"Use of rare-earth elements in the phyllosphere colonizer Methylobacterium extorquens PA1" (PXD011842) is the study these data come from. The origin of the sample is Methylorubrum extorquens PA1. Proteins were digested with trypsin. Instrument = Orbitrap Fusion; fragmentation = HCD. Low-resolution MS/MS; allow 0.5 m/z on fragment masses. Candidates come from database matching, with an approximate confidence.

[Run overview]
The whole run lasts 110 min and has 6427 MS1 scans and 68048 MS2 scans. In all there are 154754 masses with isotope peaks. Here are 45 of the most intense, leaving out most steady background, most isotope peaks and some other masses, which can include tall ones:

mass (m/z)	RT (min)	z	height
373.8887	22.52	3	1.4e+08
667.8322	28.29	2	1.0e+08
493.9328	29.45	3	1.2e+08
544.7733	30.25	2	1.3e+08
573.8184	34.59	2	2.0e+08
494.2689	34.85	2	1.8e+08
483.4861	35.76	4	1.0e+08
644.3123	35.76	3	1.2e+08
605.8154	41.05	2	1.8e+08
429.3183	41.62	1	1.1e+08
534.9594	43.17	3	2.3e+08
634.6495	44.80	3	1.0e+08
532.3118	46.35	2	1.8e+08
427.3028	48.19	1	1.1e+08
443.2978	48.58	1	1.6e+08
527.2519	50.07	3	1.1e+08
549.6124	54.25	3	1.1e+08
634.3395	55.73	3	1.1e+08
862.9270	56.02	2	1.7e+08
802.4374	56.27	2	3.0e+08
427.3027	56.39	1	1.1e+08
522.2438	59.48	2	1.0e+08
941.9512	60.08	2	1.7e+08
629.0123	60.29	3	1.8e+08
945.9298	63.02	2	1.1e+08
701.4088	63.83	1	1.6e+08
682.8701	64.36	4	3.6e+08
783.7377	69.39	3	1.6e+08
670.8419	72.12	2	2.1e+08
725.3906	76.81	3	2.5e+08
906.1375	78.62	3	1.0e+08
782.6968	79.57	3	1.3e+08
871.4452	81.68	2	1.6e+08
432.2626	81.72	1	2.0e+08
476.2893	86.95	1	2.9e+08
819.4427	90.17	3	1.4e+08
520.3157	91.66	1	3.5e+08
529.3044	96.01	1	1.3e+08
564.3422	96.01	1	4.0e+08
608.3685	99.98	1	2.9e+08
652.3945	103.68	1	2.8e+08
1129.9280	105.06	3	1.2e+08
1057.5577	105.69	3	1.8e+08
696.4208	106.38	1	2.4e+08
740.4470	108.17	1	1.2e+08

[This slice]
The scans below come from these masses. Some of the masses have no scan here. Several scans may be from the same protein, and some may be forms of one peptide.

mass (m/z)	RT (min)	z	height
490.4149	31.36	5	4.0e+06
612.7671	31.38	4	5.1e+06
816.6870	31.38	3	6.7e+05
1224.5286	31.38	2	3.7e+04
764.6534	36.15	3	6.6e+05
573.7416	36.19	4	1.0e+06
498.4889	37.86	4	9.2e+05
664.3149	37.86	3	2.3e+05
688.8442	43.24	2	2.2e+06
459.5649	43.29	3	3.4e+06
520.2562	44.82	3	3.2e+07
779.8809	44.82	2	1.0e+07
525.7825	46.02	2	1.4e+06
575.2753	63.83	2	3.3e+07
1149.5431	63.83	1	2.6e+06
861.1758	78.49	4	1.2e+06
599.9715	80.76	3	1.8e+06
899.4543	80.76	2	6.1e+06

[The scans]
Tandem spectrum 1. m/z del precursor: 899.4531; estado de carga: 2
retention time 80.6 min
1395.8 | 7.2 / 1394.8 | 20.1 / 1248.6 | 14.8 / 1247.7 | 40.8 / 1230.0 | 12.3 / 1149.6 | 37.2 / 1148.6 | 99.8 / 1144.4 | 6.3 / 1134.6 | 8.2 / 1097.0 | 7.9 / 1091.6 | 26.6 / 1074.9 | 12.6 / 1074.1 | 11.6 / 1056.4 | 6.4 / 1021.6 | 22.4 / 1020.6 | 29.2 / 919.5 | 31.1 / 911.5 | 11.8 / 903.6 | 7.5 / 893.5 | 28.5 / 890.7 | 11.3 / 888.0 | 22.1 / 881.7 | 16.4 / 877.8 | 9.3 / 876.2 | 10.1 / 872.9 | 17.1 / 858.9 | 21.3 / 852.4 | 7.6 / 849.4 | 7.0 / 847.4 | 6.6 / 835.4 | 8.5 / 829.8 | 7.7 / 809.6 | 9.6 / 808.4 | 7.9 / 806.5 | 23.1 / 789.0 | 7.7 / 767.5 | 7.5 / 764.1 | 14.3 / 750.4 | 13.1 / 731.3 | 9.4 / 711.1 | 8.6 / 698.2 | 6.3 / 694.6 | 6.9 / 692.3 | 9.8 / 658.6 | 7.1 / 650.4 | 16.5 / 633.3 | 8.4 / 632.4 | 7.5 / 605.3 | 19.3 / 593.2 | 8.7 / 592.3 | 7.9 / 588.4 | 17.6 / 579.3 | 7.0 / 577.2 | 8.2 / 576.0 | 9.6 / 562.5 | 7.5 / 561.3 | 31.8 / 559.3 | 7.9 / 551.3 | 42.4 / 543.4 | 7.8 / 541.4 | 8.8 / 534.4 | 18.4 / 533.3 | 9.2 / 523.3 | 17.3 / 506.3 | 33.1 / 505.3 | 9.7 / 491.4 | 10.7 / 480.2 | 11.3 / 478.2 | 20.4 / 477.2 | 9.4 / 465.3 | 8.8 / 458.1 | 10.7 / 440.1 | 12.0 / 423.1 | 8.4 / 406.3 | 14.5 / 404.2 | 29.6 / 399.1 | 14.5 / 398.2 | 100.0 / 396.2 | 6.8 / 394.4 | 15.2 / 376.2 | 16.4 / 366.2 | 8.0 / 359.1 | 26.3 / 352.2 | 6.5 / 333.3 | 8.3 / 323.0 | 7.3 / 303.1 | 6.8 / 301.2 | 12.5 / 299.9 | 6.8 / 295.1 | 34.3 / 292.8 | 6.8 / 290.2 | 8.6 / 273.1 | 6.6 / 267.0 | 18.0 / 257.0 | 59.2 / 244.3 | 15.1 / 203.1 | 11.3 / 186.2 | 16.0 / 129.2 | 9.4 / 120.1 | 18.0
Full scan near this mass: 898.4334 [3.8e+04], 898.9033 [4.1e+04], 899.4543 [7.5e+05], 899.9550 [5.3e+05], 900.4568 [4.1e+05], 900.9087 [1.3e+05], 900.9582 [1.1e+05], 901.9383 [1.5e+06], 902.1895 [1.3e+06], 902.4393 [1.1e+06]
Proposed peptide: AGQFFVGATLNMYPGPK
Posterior probability: 99%
Assignments: 120.1 = F immonium | 129.2 = b2 or y1-H2O | 244.3 = y2 | 257.0 = b3 | 301.2 = y3 | 376.2 = a4 | 398.2 = y4 | 399.1 = y4 iso1 | 404.2 = b4 | 523.3 = a5 | 533.3 = b5-H2O | 534.4 = b5-NH3 | 543.4 = y5-H2O | 551.3 = b5 | 561.3 = y5 | 562.5 = y5 iso1 | 632.4 = b6-H2O | 633.3 = b6-NH3 | 650.4 = b6 | 692.3 = y6 | 698.2 = y13^2+ | 806.5 = y7 | 835.4 = y15^2+ | 890.7 = p-H2O^2+ | 919.5 = y8 | 1020.6 = y9 | 1021.6 = y9 iso1 | 1091.6 = y10 | 1148.6 = y11 | 1149.6 = y11 iso1 | 1247.7 = y12 | 1248.6 = y12 iso1 | 1394.8 = y13 | 1395.8 = y13 iso1

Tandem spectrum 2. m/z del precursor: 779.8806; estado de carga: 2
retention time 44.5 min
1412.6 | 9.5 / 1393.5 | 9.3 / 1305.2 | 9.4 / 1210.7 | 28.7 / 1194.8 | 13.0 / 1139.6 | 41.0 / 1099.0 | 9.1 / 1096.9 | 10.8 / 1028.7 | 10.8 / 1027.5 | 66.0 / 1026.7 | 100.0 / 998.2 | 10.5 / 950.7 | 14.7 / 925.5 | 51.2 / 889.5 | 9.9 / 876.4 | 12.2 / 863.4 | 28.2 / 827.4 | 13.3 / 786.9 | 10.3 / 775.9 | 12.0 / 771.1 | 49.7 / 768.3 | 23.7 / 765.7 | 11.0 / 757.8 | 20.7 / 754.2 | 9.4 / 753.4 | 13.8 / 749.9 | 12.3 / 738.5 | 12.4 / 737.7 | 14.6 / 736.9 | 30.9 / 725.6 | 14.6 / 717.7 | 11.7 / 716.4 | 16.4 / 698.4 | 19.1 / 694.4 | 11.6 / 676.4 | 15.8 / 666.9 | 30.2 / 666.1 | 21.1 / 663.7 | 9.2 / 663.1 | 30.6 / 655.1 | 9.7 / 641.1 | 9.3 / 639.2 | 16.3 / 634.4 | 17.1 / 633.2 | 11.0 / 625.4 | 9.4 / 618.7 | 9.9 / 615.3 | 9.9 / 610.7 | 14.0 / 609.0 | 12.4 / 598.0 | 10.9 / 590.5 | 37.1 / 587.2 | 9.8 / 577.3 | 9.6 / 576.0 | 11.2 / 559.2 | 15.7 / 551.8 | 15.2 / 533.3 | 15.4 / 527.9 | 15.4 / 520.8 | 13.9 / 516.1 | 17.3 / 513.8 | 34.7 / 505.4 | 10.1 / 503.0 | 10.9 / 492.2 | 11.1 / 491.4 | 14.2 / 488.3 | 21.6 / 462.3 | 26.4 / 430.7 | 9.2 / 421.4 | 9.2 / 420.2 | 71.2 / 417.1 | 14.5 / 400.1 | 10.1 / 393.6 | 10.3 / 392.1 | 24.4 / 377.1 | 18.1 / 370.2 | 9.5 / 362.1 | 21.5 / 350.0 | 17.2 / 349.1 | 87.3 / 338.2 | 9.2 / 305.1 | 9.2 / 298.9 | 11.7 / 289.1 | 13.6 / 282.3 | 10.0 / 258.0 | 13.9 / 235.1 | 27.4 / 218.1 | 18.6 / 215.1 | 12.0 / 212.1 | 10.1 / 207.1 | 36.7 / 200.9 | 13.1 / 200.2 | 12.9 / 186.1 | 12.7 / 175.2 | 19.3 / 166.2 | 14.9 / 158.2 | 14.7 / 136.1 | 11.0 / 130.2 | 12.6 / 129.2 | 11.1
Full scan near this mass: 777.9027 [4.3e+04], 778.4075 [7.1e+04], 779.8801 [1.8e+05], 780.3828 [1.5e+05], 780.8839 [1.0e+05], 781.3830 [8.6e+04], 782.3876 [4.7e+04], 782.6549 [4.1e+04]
Proposed peptide: AYNAITGDYKWEK
Posterior probability: 99%
Assignments: 129.2 = y1-H2O | 136.1 = Y immonium | 207.1 = a2 | 235.1 = b2 | 349.1 = b3 | 350.0 = b3 iso1 | 420.2 = b4 | 421.4 = b4 iso1 | 462.3 = y3 | 513.8 = y8^2+ | 533.3 = b5 | 590.5 = y4 | 634.4 = b6 | 663.1 = y11^2+ | 753.4 = y5 | 771.1 = p-H2O^2+ | 925.5 = y7 | 1026.7 = y8 | 1027.5 = y8 iso1 | 1139.6 = y9 | 1210.7 = y10 | 1412.6 = b12

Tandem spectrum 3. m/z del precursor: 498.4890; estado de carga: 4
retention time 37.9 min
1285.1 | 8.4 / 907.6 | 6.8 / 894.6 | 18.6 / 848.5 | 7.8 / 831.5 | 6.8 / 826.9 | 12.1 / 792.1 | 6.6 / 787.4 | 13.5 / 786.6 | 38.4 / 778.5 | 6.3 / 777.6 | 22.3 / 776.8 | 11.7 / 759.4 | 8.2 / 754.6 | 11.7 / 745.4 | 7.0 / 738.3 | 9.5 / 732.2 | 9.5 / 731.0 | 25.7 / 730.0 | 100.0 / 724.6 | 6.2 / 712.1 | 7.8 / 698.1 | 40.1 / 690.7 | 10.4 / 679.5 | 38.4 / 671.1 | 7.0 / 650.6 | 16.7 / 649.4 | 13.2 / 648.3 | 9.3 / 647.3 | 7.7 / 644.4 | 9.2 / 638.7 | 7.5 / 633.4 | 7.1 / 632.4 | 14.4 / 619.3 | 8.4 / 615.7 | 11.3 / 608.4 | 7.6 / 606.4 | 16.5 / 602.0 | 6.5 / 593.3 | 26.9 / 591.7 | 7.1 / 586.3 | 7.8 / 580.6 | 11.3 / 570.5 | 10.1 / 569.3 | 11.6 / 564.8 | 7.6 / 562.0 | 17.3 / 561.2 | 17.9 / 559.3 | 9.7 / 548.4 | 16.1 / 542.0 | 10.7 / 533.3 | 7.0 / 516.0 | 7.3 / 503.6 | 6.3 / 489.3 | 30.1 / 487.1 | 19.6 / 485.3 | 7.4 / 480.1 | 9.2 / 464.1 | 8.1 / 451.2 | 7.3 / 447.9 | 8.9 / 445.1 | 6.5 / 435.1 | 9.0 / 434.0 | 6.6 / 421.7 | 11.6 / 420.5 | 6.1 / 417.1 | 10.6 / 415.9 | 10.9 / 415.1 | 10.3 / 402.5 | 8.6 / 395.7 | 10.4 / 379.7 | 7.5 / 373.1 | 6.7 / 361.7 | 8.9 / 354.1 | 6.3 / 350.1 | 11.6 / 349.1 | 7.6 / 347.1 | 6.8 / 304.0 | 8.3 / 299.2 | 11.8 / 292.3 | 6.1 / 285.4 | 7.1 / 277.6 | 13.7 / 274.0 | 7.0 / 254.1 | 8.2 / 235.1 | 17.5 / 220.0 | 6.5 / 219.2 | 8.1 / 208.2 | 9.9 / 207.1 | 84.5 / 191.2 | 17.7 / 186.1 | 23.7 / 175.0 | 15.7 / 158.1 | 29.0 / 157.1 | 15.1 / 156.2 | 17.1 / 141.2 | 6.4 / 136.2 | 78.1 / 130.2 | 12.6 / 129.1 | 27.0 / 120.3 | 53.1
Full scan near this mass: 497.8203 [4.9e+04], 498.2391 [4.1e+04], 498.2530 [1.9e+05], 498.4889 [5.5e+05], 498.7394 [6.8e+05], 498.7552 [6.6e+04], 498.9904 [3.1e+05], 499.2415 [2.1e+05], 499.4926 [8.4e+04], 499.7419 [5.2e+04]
Relative to scan 2, the neutral mass is about 432.18 Da heavier. Recurring here: that scan's b2, b3 and b5. Shifted by that mass, divided by the ion's charge: that scan's y3 to 894.6 (y6 here), y8^2+ to 730.0 (y11^2+ here).
Proposed peptide: AYNAITGDYKWEKM(ox)ER
Posterior probability: 99%
Assignments: 136.2 = Y immonium | 158.1 = y1-NH3 | 175.0 = y1 | 207.1 = a2 | 235.1 = b2 | 304.0 = y2 | 349.1 = b3 | 447.9 = y6^2+ | 451.2 = y3 | 485.3 = b9^2+ | 487.1 = y11^3+ | 533.3 = b5 | 561.2 = y4-H2O | 593.3 = y8^2+ | 606.4 = b15^3+ or a6 | 679.5 = y10^2+ | 698.1 = b12-H2O^2+ | 730.0 = y11^2+ | 786.6 = y12^2+ | 894.6 = y6

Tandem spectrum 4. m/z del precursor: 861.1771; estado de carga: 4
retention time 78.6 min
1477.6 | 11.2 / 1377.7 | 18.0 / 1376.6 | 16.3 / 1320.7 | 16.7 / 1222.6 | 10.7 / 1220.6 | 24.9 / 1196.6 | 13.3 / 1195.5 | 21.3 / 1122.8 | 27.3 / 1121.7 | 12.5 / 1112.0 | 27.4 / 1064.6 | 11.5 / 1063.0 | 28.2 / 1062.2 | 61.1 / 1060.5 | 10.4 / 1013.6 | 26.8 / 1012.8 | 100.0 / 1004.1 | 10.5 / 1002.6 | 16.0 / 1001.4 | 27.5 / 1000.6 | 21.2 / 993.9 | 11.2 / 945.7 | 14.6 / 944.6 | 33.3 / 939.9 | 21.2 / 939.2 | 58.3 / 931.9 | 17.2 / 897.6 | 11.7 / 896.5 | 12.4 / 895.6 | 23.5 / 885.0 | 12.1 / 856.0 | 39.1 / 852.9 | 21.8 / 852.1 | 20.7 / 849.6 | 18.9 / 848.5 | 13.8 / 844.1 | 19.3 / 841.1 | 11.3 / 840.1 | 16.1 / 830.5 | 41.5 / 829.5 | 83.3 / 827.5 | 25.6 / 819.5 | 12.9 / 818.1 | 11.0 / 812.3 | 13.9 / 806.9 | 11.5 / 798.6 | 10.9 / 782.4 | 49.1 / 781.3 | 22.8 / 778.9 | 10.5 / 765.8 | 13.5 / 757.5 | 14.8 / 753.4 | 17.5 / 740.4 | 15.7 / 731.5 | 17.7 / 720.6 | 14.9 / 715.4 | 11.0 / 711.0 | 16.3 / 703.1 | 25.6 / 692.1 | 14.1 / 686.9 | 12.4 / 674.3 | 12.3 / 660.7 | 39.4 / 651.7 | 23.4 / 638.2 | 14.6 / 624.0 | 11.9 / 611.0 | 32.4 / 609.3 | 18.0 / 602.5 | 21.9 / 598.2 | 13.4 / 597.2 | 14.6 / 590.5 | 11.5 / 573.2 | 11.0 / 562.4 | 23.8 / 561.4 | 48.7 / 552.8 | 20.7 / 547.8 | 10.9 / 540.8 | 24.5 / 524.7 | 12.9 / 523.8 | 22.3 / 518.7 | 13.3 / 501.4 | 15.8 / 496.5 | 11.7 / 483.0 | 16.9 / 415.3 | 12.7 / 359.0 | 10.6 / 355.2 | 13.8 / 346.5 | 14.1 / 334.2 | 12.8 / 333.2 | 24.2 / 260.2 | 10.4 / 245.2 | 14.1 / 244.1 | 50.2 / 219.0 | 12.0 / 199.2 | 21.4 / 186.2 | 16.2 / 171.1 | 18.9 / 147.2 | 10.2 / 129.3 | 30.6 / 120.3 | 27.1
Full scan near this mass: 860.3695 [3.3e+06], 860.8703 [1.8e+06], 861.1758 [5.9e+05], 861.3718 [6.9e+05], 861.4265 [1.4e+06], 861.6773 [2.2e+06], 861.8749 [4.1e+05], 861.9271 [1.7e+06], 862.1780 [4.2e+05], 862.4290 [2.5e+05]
Proposed peptide: KLANYTQMGGGVVVFSLDGKGPYDDPNVGEWK
Posterior probability: 99%
Assignments: 120.3 = F immonium | 129.3 = y1-H2O | 147.2 = y1 | 333.2 = y2 | 346.5 = b6^2+ | 561.4 = b11^2+ | 590.5 = b5 | 611.0 = b12^2+ | 660.7 = b13^2+ or y11^2+ | 715.4 = y6-NH3 | 819.5 = b7 | 829.5 = y7 | 830.5 = y7 iso1 | 895.6 = y16^2+ | 939.2 = y17^2+ | 944.6 = y8 | 945.7 = y8 iso1 | 1012.8 = y18^2+ | 1062.2 = y19^2+ or b21^2+ | 1064.6 = b10 | 1121.7 = b11 | 1220.6 = b12 | 1222.6 = y10 | 1376.6 = y12

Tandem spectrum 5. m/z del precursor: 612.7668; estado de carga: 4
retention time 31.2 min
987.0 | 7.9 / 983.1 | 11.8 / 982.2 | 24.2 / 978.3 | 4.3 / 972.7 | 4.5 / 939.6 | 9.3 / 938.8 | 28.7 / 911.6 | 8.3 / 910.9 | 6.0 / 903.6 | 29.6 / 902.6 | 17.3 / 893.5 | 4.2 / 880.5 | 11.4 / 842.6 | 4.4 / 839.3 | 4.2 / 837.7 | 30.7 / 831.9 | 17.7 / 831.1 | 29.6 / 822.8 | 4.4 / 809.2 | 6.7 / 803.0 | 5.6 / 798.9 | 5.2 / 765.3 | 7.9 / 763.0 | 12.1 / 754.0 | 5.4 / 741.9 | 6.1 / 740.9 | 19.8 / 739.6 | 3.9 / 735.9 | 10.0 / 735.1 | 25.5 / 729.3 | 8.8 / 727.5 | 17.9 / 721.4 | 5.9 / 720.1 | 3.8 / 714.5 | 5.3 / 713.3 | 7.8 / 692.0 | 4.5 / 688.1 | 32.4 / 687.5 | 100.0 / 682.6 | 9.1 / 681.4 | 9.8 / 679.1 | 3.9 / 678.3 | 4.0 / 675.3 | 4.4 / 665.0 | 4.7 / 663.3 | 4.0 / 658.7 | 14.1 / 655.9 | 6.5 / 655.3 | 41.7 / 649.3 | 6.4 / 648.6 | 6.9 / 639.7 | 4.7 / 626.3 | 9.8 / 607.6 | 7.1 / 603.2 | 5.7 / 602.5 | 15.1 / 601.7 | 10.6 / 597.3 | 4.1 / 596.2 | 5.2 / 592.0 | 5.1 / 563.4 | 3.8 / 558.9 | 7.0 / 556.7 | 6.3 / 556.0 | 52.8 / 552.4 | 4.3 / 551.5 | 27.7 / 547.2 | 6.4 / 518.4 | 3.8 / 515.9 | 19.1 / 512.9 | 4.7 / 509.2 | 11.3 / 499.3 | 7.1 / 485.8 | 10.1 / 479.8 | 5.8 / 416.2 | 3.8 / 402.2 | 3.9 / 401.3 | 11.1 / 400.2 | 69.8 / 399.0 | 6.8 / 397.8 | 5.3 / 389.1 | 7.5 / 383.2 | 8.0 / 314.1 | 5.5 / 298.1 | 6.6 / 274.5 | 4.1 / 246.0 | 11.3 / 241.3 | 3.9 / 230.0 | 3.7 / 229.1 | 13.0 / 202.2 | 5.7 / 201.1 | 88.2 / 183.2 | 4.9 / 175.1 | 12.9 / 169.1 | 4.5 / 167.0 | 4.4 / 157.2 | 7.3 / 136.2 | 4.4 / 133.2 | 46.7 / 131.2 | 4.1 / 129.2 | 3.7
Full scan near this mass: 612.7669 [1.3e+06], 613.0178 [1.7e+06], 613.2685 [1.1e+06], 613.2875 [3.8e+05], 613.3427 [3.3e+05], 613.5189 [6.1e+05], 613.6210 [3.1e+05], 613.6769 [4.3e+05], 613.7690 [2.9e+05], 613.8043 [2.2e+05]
Proposed peptide: DIC(cam)PSAMGYHNQGHDSYDPKR
Posterior probability: 99%
Assignments: 136.2 = Y immonium | 175.1 = y1 | 201.1 = a2 | 229.1 = b2 | 389.1 = b3 | 400.2 = y3 | 401.3 = y3 iso1 | 509.2 = y8^2+ | 601.7 = y10^2+ | 626.3 = b6-H2O or y16^3+ | 655.3 = y17^3+ | 658.7 = y11^2+ | 678.3 = y5 | 688.1 = b12^2+ | 727.5 = y12^2+ | 740.9 = y19^3+ | 765.3 = y6 | 837.7 = y14^2+ | 880.5 = y7 | 938.8 = y16^2+ | 982.2 = y17^2+

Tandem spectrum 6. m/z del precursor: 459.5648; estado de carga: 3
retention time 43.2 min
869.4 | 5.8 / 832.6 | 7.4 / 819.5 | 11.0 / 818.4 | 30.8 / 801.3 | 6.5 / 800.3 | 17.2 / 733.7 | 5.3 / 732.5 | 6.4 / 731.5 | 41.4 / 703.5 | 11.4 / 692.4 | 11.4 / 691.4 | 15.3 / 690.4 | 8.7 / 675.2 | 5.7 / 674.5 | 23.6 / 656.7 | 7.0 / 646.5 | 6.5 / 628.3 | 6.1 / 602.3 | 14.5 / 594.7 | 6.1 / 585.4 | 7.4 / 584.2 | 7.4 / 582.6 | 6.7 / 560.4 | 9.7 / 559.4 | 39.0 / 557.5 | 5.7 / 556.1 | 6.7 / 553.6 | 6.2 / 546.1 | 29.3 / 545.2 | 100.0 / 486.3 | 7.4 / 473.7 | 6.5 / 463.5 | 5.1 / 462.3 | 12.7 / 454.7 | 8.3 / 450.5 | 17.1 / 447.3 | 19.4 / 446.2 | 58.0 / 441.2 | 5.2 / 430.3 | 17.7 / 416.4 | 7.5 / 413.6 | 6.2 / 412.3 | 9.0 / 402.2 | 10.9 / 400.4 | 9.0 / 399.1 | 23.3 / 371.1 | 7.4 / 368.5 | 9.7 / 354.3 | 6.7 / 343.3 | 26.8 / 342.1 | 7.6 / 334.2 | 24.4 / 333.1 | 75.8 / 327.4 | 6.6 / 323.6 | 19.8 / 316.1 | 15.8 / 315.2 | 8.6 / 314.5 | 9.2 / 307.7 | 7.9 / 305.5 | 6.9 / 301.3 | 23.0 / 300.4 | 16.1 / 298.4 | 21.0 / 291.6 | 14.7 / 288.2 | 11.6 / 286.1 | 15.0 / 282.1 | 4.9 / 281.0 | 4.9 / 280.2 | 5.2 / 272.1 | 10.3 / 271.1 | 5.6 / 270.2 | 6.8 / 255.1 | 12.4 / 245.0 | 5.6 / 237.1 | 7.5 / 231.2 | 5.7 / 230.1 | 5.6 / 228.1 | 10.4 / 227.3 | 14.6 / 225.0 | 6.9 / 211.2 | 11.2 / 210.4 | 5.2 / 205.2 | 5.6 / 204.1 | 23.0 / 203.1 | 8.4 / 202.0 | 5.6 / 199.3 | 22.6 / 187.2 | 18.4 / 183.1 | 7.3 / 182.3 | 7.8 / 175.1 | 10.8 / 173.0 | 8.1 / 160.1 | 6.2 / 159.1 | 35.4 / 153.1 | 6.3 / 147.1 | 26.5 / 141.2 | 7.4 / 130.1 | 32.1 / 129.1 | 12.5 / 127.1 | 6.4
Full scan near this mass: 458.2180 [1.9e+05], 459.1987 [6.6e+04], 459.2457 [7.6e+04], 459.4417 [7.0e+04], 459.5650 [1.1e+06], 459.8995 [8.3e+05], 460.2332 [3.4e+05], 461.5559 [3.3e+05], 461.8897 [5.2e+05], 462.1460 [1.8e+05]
Proposed peptide: ARDSDTGDLLWK
Posterior probability: 99%
Assignments: 129.1 = y1-H2O | 130.1 = y1-NH3 | 147.1 = y1 | 159.1 = W immonium | 211.2 = b2-NH3 | 323.6 = b6^2+ | 333.1 = y2 | 343.3 = b3 or b7-H2O^2+ | 412.3 = b4-H2O | 430.3 = b4 | 446.2 = y3 | 447.3 = y3 iso1 | 545.2 = b5 | 546.1 = b5 iso1 | 559.4 = y4 | 560.4 = y4 iso1 | 646.5 = b6 | 674.5 = y5 | 703.5 = b7 | 731.5 = y6 | 732.5 = y6 iso1 | 818.4 = b8 | 819.5 = b8 iso1 | 832.6 = y7

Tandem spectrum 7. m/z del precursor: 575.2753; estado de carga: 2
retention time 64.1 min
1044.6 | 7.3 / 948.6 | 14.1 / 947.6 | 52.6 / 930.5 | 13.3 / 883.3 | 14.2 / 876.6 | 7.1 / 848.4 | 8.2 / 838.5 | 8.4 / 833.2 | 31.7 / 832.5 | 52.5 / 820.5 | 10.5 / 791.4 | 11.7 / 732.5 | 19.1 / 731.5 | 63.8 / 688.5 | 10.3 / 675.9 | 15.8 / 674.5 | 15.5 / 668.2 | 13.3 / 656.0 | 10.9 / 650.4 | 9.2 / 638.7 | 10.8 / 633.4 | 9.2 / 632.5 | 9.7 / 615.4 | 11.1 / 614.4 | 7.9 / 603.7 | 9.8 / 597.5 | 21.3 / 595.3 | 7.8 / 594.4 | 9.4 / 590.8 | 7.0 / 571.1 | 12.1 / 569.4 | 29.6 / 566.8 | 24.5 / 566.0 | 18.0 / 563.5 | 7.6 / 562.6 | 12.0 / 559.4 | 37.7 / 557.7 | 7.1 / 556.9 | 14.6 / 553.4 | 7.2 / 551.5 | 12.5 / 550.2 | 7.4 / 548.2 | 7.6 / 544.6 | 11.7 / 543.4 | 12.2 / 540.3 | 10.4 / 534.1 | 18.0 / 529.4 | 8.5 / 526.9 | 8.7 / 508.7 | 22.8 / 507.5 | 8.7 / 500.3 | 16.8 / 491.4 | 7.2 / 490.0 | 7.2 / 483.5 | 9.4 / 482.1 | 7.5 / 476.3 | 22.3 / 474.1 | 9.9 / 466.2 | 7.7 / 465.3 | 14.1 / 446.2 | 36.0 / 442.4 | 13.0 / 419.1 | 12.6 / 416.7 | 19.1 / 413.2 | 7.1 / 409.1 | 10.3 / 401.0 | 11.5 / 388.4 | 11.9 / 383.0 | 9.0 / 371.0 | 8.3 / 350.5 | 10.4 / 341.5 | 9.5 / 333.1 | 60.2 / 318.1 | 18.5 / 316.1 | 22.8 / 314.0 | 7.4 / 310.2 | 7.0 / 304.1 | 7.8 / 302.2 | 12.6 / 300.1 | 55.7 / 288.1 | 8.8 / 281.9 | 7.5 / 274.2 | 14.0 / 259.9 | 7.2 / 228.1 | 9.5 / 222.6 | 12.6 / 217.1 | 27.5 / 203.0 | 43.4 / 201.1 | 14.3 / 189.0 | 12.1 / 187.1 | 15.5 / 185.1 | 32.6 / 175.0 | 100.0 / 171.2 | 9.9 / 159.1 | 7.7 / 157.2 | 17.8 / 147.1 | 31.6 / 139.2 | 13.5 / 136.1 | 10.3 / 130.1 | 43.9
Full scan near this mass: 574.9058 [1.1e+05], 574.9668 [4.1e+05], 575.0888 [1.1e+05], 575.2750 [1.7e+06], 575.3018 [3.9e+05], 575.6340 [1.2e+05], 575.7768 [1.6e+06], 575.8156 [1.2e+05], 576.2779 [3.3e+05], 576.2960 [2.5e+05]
Relative to scan 6, this peptide measures about 227.14 Da lighter. Shared peaks include scan 6's y1, y2, y3, y4, y5, y6 and y7. Shifted by that mass: scan 6's b4 to 203.0 (b2 here), b5 to 318.1 (b3 here), b6 to 419.1 (b4 here), b7 to 476.3 (b5 here).
Proposed peptide: DSDTGDLLWK
Posterior probability: 99%
Assignments: 147.1 = y1 | 159.1 = W immonium | 175.0 = a2 | 185.1 = b2-H2O | 203.0 = b2 | 300.1 = b3-H2O | 318.1 = b3 | 333.1 = y2 | 401.0 = b4-H2O | 419.1 = b4 | 446.2 = y3 | 476.3 = b5 | 559.4 = y4 | 674.5 = y5 | 731.5 = y6 | 732.5 = y6 iso1 | 832.5 = y7 | 930.5 = y8-NH3 | 947.6 = y8 | 948.6 = y8 iso1

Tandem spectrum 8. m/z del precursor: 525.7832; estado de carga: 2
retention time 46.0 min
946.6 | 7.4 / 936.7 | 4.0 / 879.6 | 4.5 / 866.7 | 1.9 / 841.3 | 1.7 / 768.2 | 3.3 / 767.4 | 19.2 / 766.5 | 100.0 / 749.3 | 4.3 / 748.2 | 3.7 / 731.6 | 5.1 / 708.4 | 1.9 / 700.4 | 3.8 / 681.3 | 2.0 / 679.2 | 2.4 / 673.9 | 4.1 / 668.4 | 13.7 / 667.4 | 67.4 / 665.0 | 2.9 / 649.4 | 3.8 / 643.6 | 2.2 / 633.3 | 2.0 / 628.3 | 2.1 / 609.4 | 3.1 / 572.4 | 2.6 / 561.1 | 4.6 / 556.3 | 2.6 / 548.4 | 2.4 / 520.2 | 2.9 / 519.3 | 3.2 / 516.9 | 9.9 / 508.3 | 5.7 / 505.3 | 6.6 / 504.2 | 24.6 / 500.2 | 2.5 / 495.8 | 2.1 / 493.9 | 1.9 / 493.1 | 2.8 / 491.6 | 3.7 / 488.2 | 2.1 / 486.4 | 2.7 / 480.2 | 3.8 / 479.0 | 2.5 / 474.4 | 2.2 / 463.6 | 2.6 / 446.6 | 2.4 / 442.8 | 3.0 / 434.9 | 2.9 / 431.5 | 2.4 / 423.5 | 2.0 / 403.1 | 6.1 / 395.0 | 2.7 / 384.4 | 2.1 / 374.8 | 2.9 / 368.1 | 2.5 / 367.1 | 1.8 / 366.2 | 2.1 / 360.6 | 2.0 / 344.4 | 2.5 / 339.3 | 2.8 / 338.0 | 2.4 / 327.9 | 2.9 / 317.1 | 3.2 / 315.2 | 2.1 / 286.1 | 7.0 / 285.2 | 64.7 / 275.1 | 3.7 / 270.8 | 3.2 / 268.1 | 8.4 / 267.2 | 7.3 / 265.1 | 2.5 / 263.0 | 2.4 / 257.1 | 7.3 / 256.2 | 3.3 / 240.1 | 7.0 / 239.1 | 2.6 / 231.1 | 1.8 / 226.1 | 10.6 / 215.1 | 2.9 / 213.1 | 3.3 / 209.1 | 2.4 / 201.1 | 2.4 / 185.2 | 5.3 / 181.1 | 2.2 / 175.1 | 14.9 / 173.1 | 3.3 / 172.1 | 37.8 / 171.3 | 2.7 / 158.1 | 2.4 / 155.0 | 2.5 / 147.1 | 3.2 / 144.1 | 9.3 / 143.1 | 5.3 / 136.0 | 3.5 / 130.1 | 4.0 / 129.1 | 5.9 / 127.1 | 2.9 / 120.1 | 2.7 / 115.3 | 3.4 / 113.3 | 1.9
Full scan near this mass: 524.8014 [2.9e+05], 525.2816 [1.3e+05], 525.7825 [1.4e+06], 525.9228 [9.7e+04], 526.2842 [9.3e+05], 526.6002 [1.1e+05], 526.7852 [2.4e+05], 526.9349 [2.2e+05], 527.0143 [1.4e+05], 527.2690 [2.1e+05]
Proposed peptide: NGIVYTLDR
Posterior probability: 99%
Assignments: 136.0 = Y immonium | 144.1 = a2 | 155.0 = b2-NH3 | 158.1 = y1-NH3 | 172.1 = b2 | 175.1 = y1 | 257.1 = a3 | 267.2 = b3-H2O | 268.1 = b3-NH3 | 285.2 = b3 | 366.2 = b4-H2O | 504.2 = y4 | 505.3 = y4 iso1 | 516.9 = p-H2O^2+ | 667.4 = y5 | 668.4 = y5 iso1 | 766.5 = y6 | 767.4 = y6 iso1

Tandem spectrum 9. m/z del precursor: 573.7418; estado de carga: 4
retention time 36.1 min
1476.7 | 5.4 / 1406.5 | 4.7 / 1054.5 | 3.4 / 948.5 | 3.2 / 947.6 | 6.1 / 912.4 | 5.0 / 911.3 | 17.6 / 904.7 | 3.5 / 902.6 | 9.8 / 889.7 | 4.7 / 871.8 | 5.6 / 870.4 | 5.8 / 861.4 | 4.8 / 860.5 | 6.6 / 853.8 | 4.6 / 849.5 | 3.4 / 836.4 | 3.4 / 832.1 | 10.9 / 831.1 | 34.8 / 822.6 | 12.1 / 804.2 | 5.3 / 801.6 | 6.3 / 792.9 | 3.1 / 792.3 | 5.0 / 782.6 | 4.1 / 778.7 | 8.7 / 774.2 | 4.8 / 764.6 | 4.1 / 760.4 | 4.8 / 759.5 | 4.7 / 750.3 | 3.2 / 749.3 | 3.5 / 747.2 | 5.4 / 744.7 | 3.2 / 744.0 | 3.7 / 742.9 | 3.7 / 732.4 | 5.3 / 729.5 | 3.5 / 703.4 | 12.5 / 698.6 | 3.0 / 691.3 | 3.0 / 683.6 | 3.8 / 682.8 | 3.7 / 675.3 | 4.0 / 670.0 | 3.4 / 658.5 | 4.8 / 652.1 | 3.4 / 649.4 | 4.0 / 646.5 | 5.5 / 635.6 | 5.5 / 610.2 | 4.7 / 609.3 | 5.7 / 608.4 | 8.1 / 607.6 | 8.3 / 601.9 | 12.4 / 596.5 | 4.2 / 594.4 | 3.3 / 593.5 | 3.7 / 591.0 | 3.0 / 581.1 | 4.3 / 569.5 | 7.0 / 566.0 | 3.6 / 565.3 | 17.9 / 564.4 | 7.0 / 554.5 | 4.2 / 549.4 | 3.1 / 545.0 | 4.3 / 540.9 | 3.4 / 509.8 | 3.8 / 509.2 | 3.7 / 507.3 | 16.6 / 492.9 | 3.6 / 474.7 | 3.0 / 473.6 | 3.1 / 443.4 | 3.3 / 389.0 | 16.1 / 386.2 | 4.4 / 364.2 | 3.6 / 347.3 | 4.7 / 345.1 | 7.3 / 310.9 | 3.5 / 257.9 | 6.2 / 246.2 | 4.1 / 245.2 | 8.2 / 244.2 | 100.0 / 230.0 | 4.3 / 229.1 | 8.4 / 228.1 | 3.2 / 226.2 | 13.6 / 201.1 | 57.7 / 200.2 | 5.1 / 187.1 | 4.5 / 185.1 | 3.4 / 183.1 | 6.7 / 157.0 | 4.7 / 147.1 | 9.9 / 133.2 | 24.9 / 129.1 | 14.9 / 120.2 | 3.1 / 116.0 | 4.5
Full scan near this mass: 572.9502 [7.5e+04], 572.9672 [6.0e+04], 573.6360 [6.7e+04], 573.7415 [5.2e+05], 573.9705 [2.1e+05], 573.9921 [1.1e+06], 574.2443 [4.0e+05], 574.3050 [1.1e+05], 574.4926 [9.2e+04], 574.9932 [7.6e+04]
Relative to scan 5, the neutral mass is about 156.10 Da lighter. The peaks in common include scan 5's b2 and b3. Moved by the same mass, divided by the ion's charge: that scan's y3 to 244.2 (y2 here), y12^2+ to 649.4 (y11^2+ here), y14^2+ to 759.5 (y13^2+ here), y16^2+ to 860.5 (y15^2+ here).
Proposed peptide: DIC(cam)PSAMGYHNQGHDSYDPK
Posterior probability: 99%
Assignments: 129.1 = y1-H2O | 147.1 = y1 | 201.1 = a2 | 226.2 = y2-H2O | 229.1 = b2 | 244.2 = y2 | 389.0 = b3 | 649.4 = y11^2+ | 759.5 = y13^2+ | 860.5 = y15^2+

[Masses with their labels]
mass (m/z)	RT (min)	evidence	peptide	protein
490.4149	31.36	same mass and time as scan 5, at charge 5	DIC(cam)PSAMGYHNQGHDSYDPKR	mxaF
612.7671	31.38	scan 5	DIC(cam)PSAMGYHNQGHDSYDPKR	mxaF
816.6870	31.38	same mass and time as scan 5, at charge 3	DIC(cam)PSAMGYHNQGHDSYDPKR	mxaF
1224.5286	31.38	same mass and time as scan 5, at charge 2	DIC(cam)PSAMGYHNQGHDSYDPKR	mxaF
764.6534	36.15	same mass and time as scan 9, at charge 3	DIC(cam)PSAMGYHNQGHDSYDPK	mxaF
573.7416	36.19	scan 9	DIC(cam)PSAMGYHNQGHDSYDPK	mxaF
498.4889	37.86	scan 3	AYNAITGDYKWEKM(ox)ER	mxaF
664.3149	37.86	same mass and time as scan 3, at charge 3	AYNAITGDYKWEKM(ox)ER	mxaF
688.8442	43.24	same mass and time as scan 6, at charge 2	ARDSDTGDLLWK	mxaF
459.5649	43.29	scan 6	ARDSDTGDLLWK	mxaF
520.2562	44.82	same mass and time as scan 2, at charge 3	AYNAITGDYKWEK	mxaF
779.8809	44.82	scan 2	AYNAITGDYKWEK	mxaF
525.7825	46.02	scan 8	NGIVYTLDR	mxaF
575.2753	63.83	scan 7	DSDTGDLLWK	mxaF
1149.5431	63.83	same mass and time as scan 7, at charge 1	DSDTGDLLWK	mxaF
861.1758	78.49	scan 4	KLANYTQMGGGVVVFSLDGKGPYDDPNVGEWK	mxaF
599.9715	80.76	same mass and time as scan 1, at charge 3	AGQFFVGATLNMYPGPK	mxaF
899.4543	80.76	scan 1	AGQFFVGATLNMYPGPK	mxaF

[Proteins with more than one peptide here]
- Scans 1, 2, 3, 4, 5, 6, 7, 8 and 9: 9 peptides of Methanol dehydrogenase, alpha subunit (mxaF, A0A1P8QPB7, Methylorubrum extorquens). These scans cover residues 359-367, 411-431, 454-470, 484-499, 525-536 and 591-622 of its 626 residues.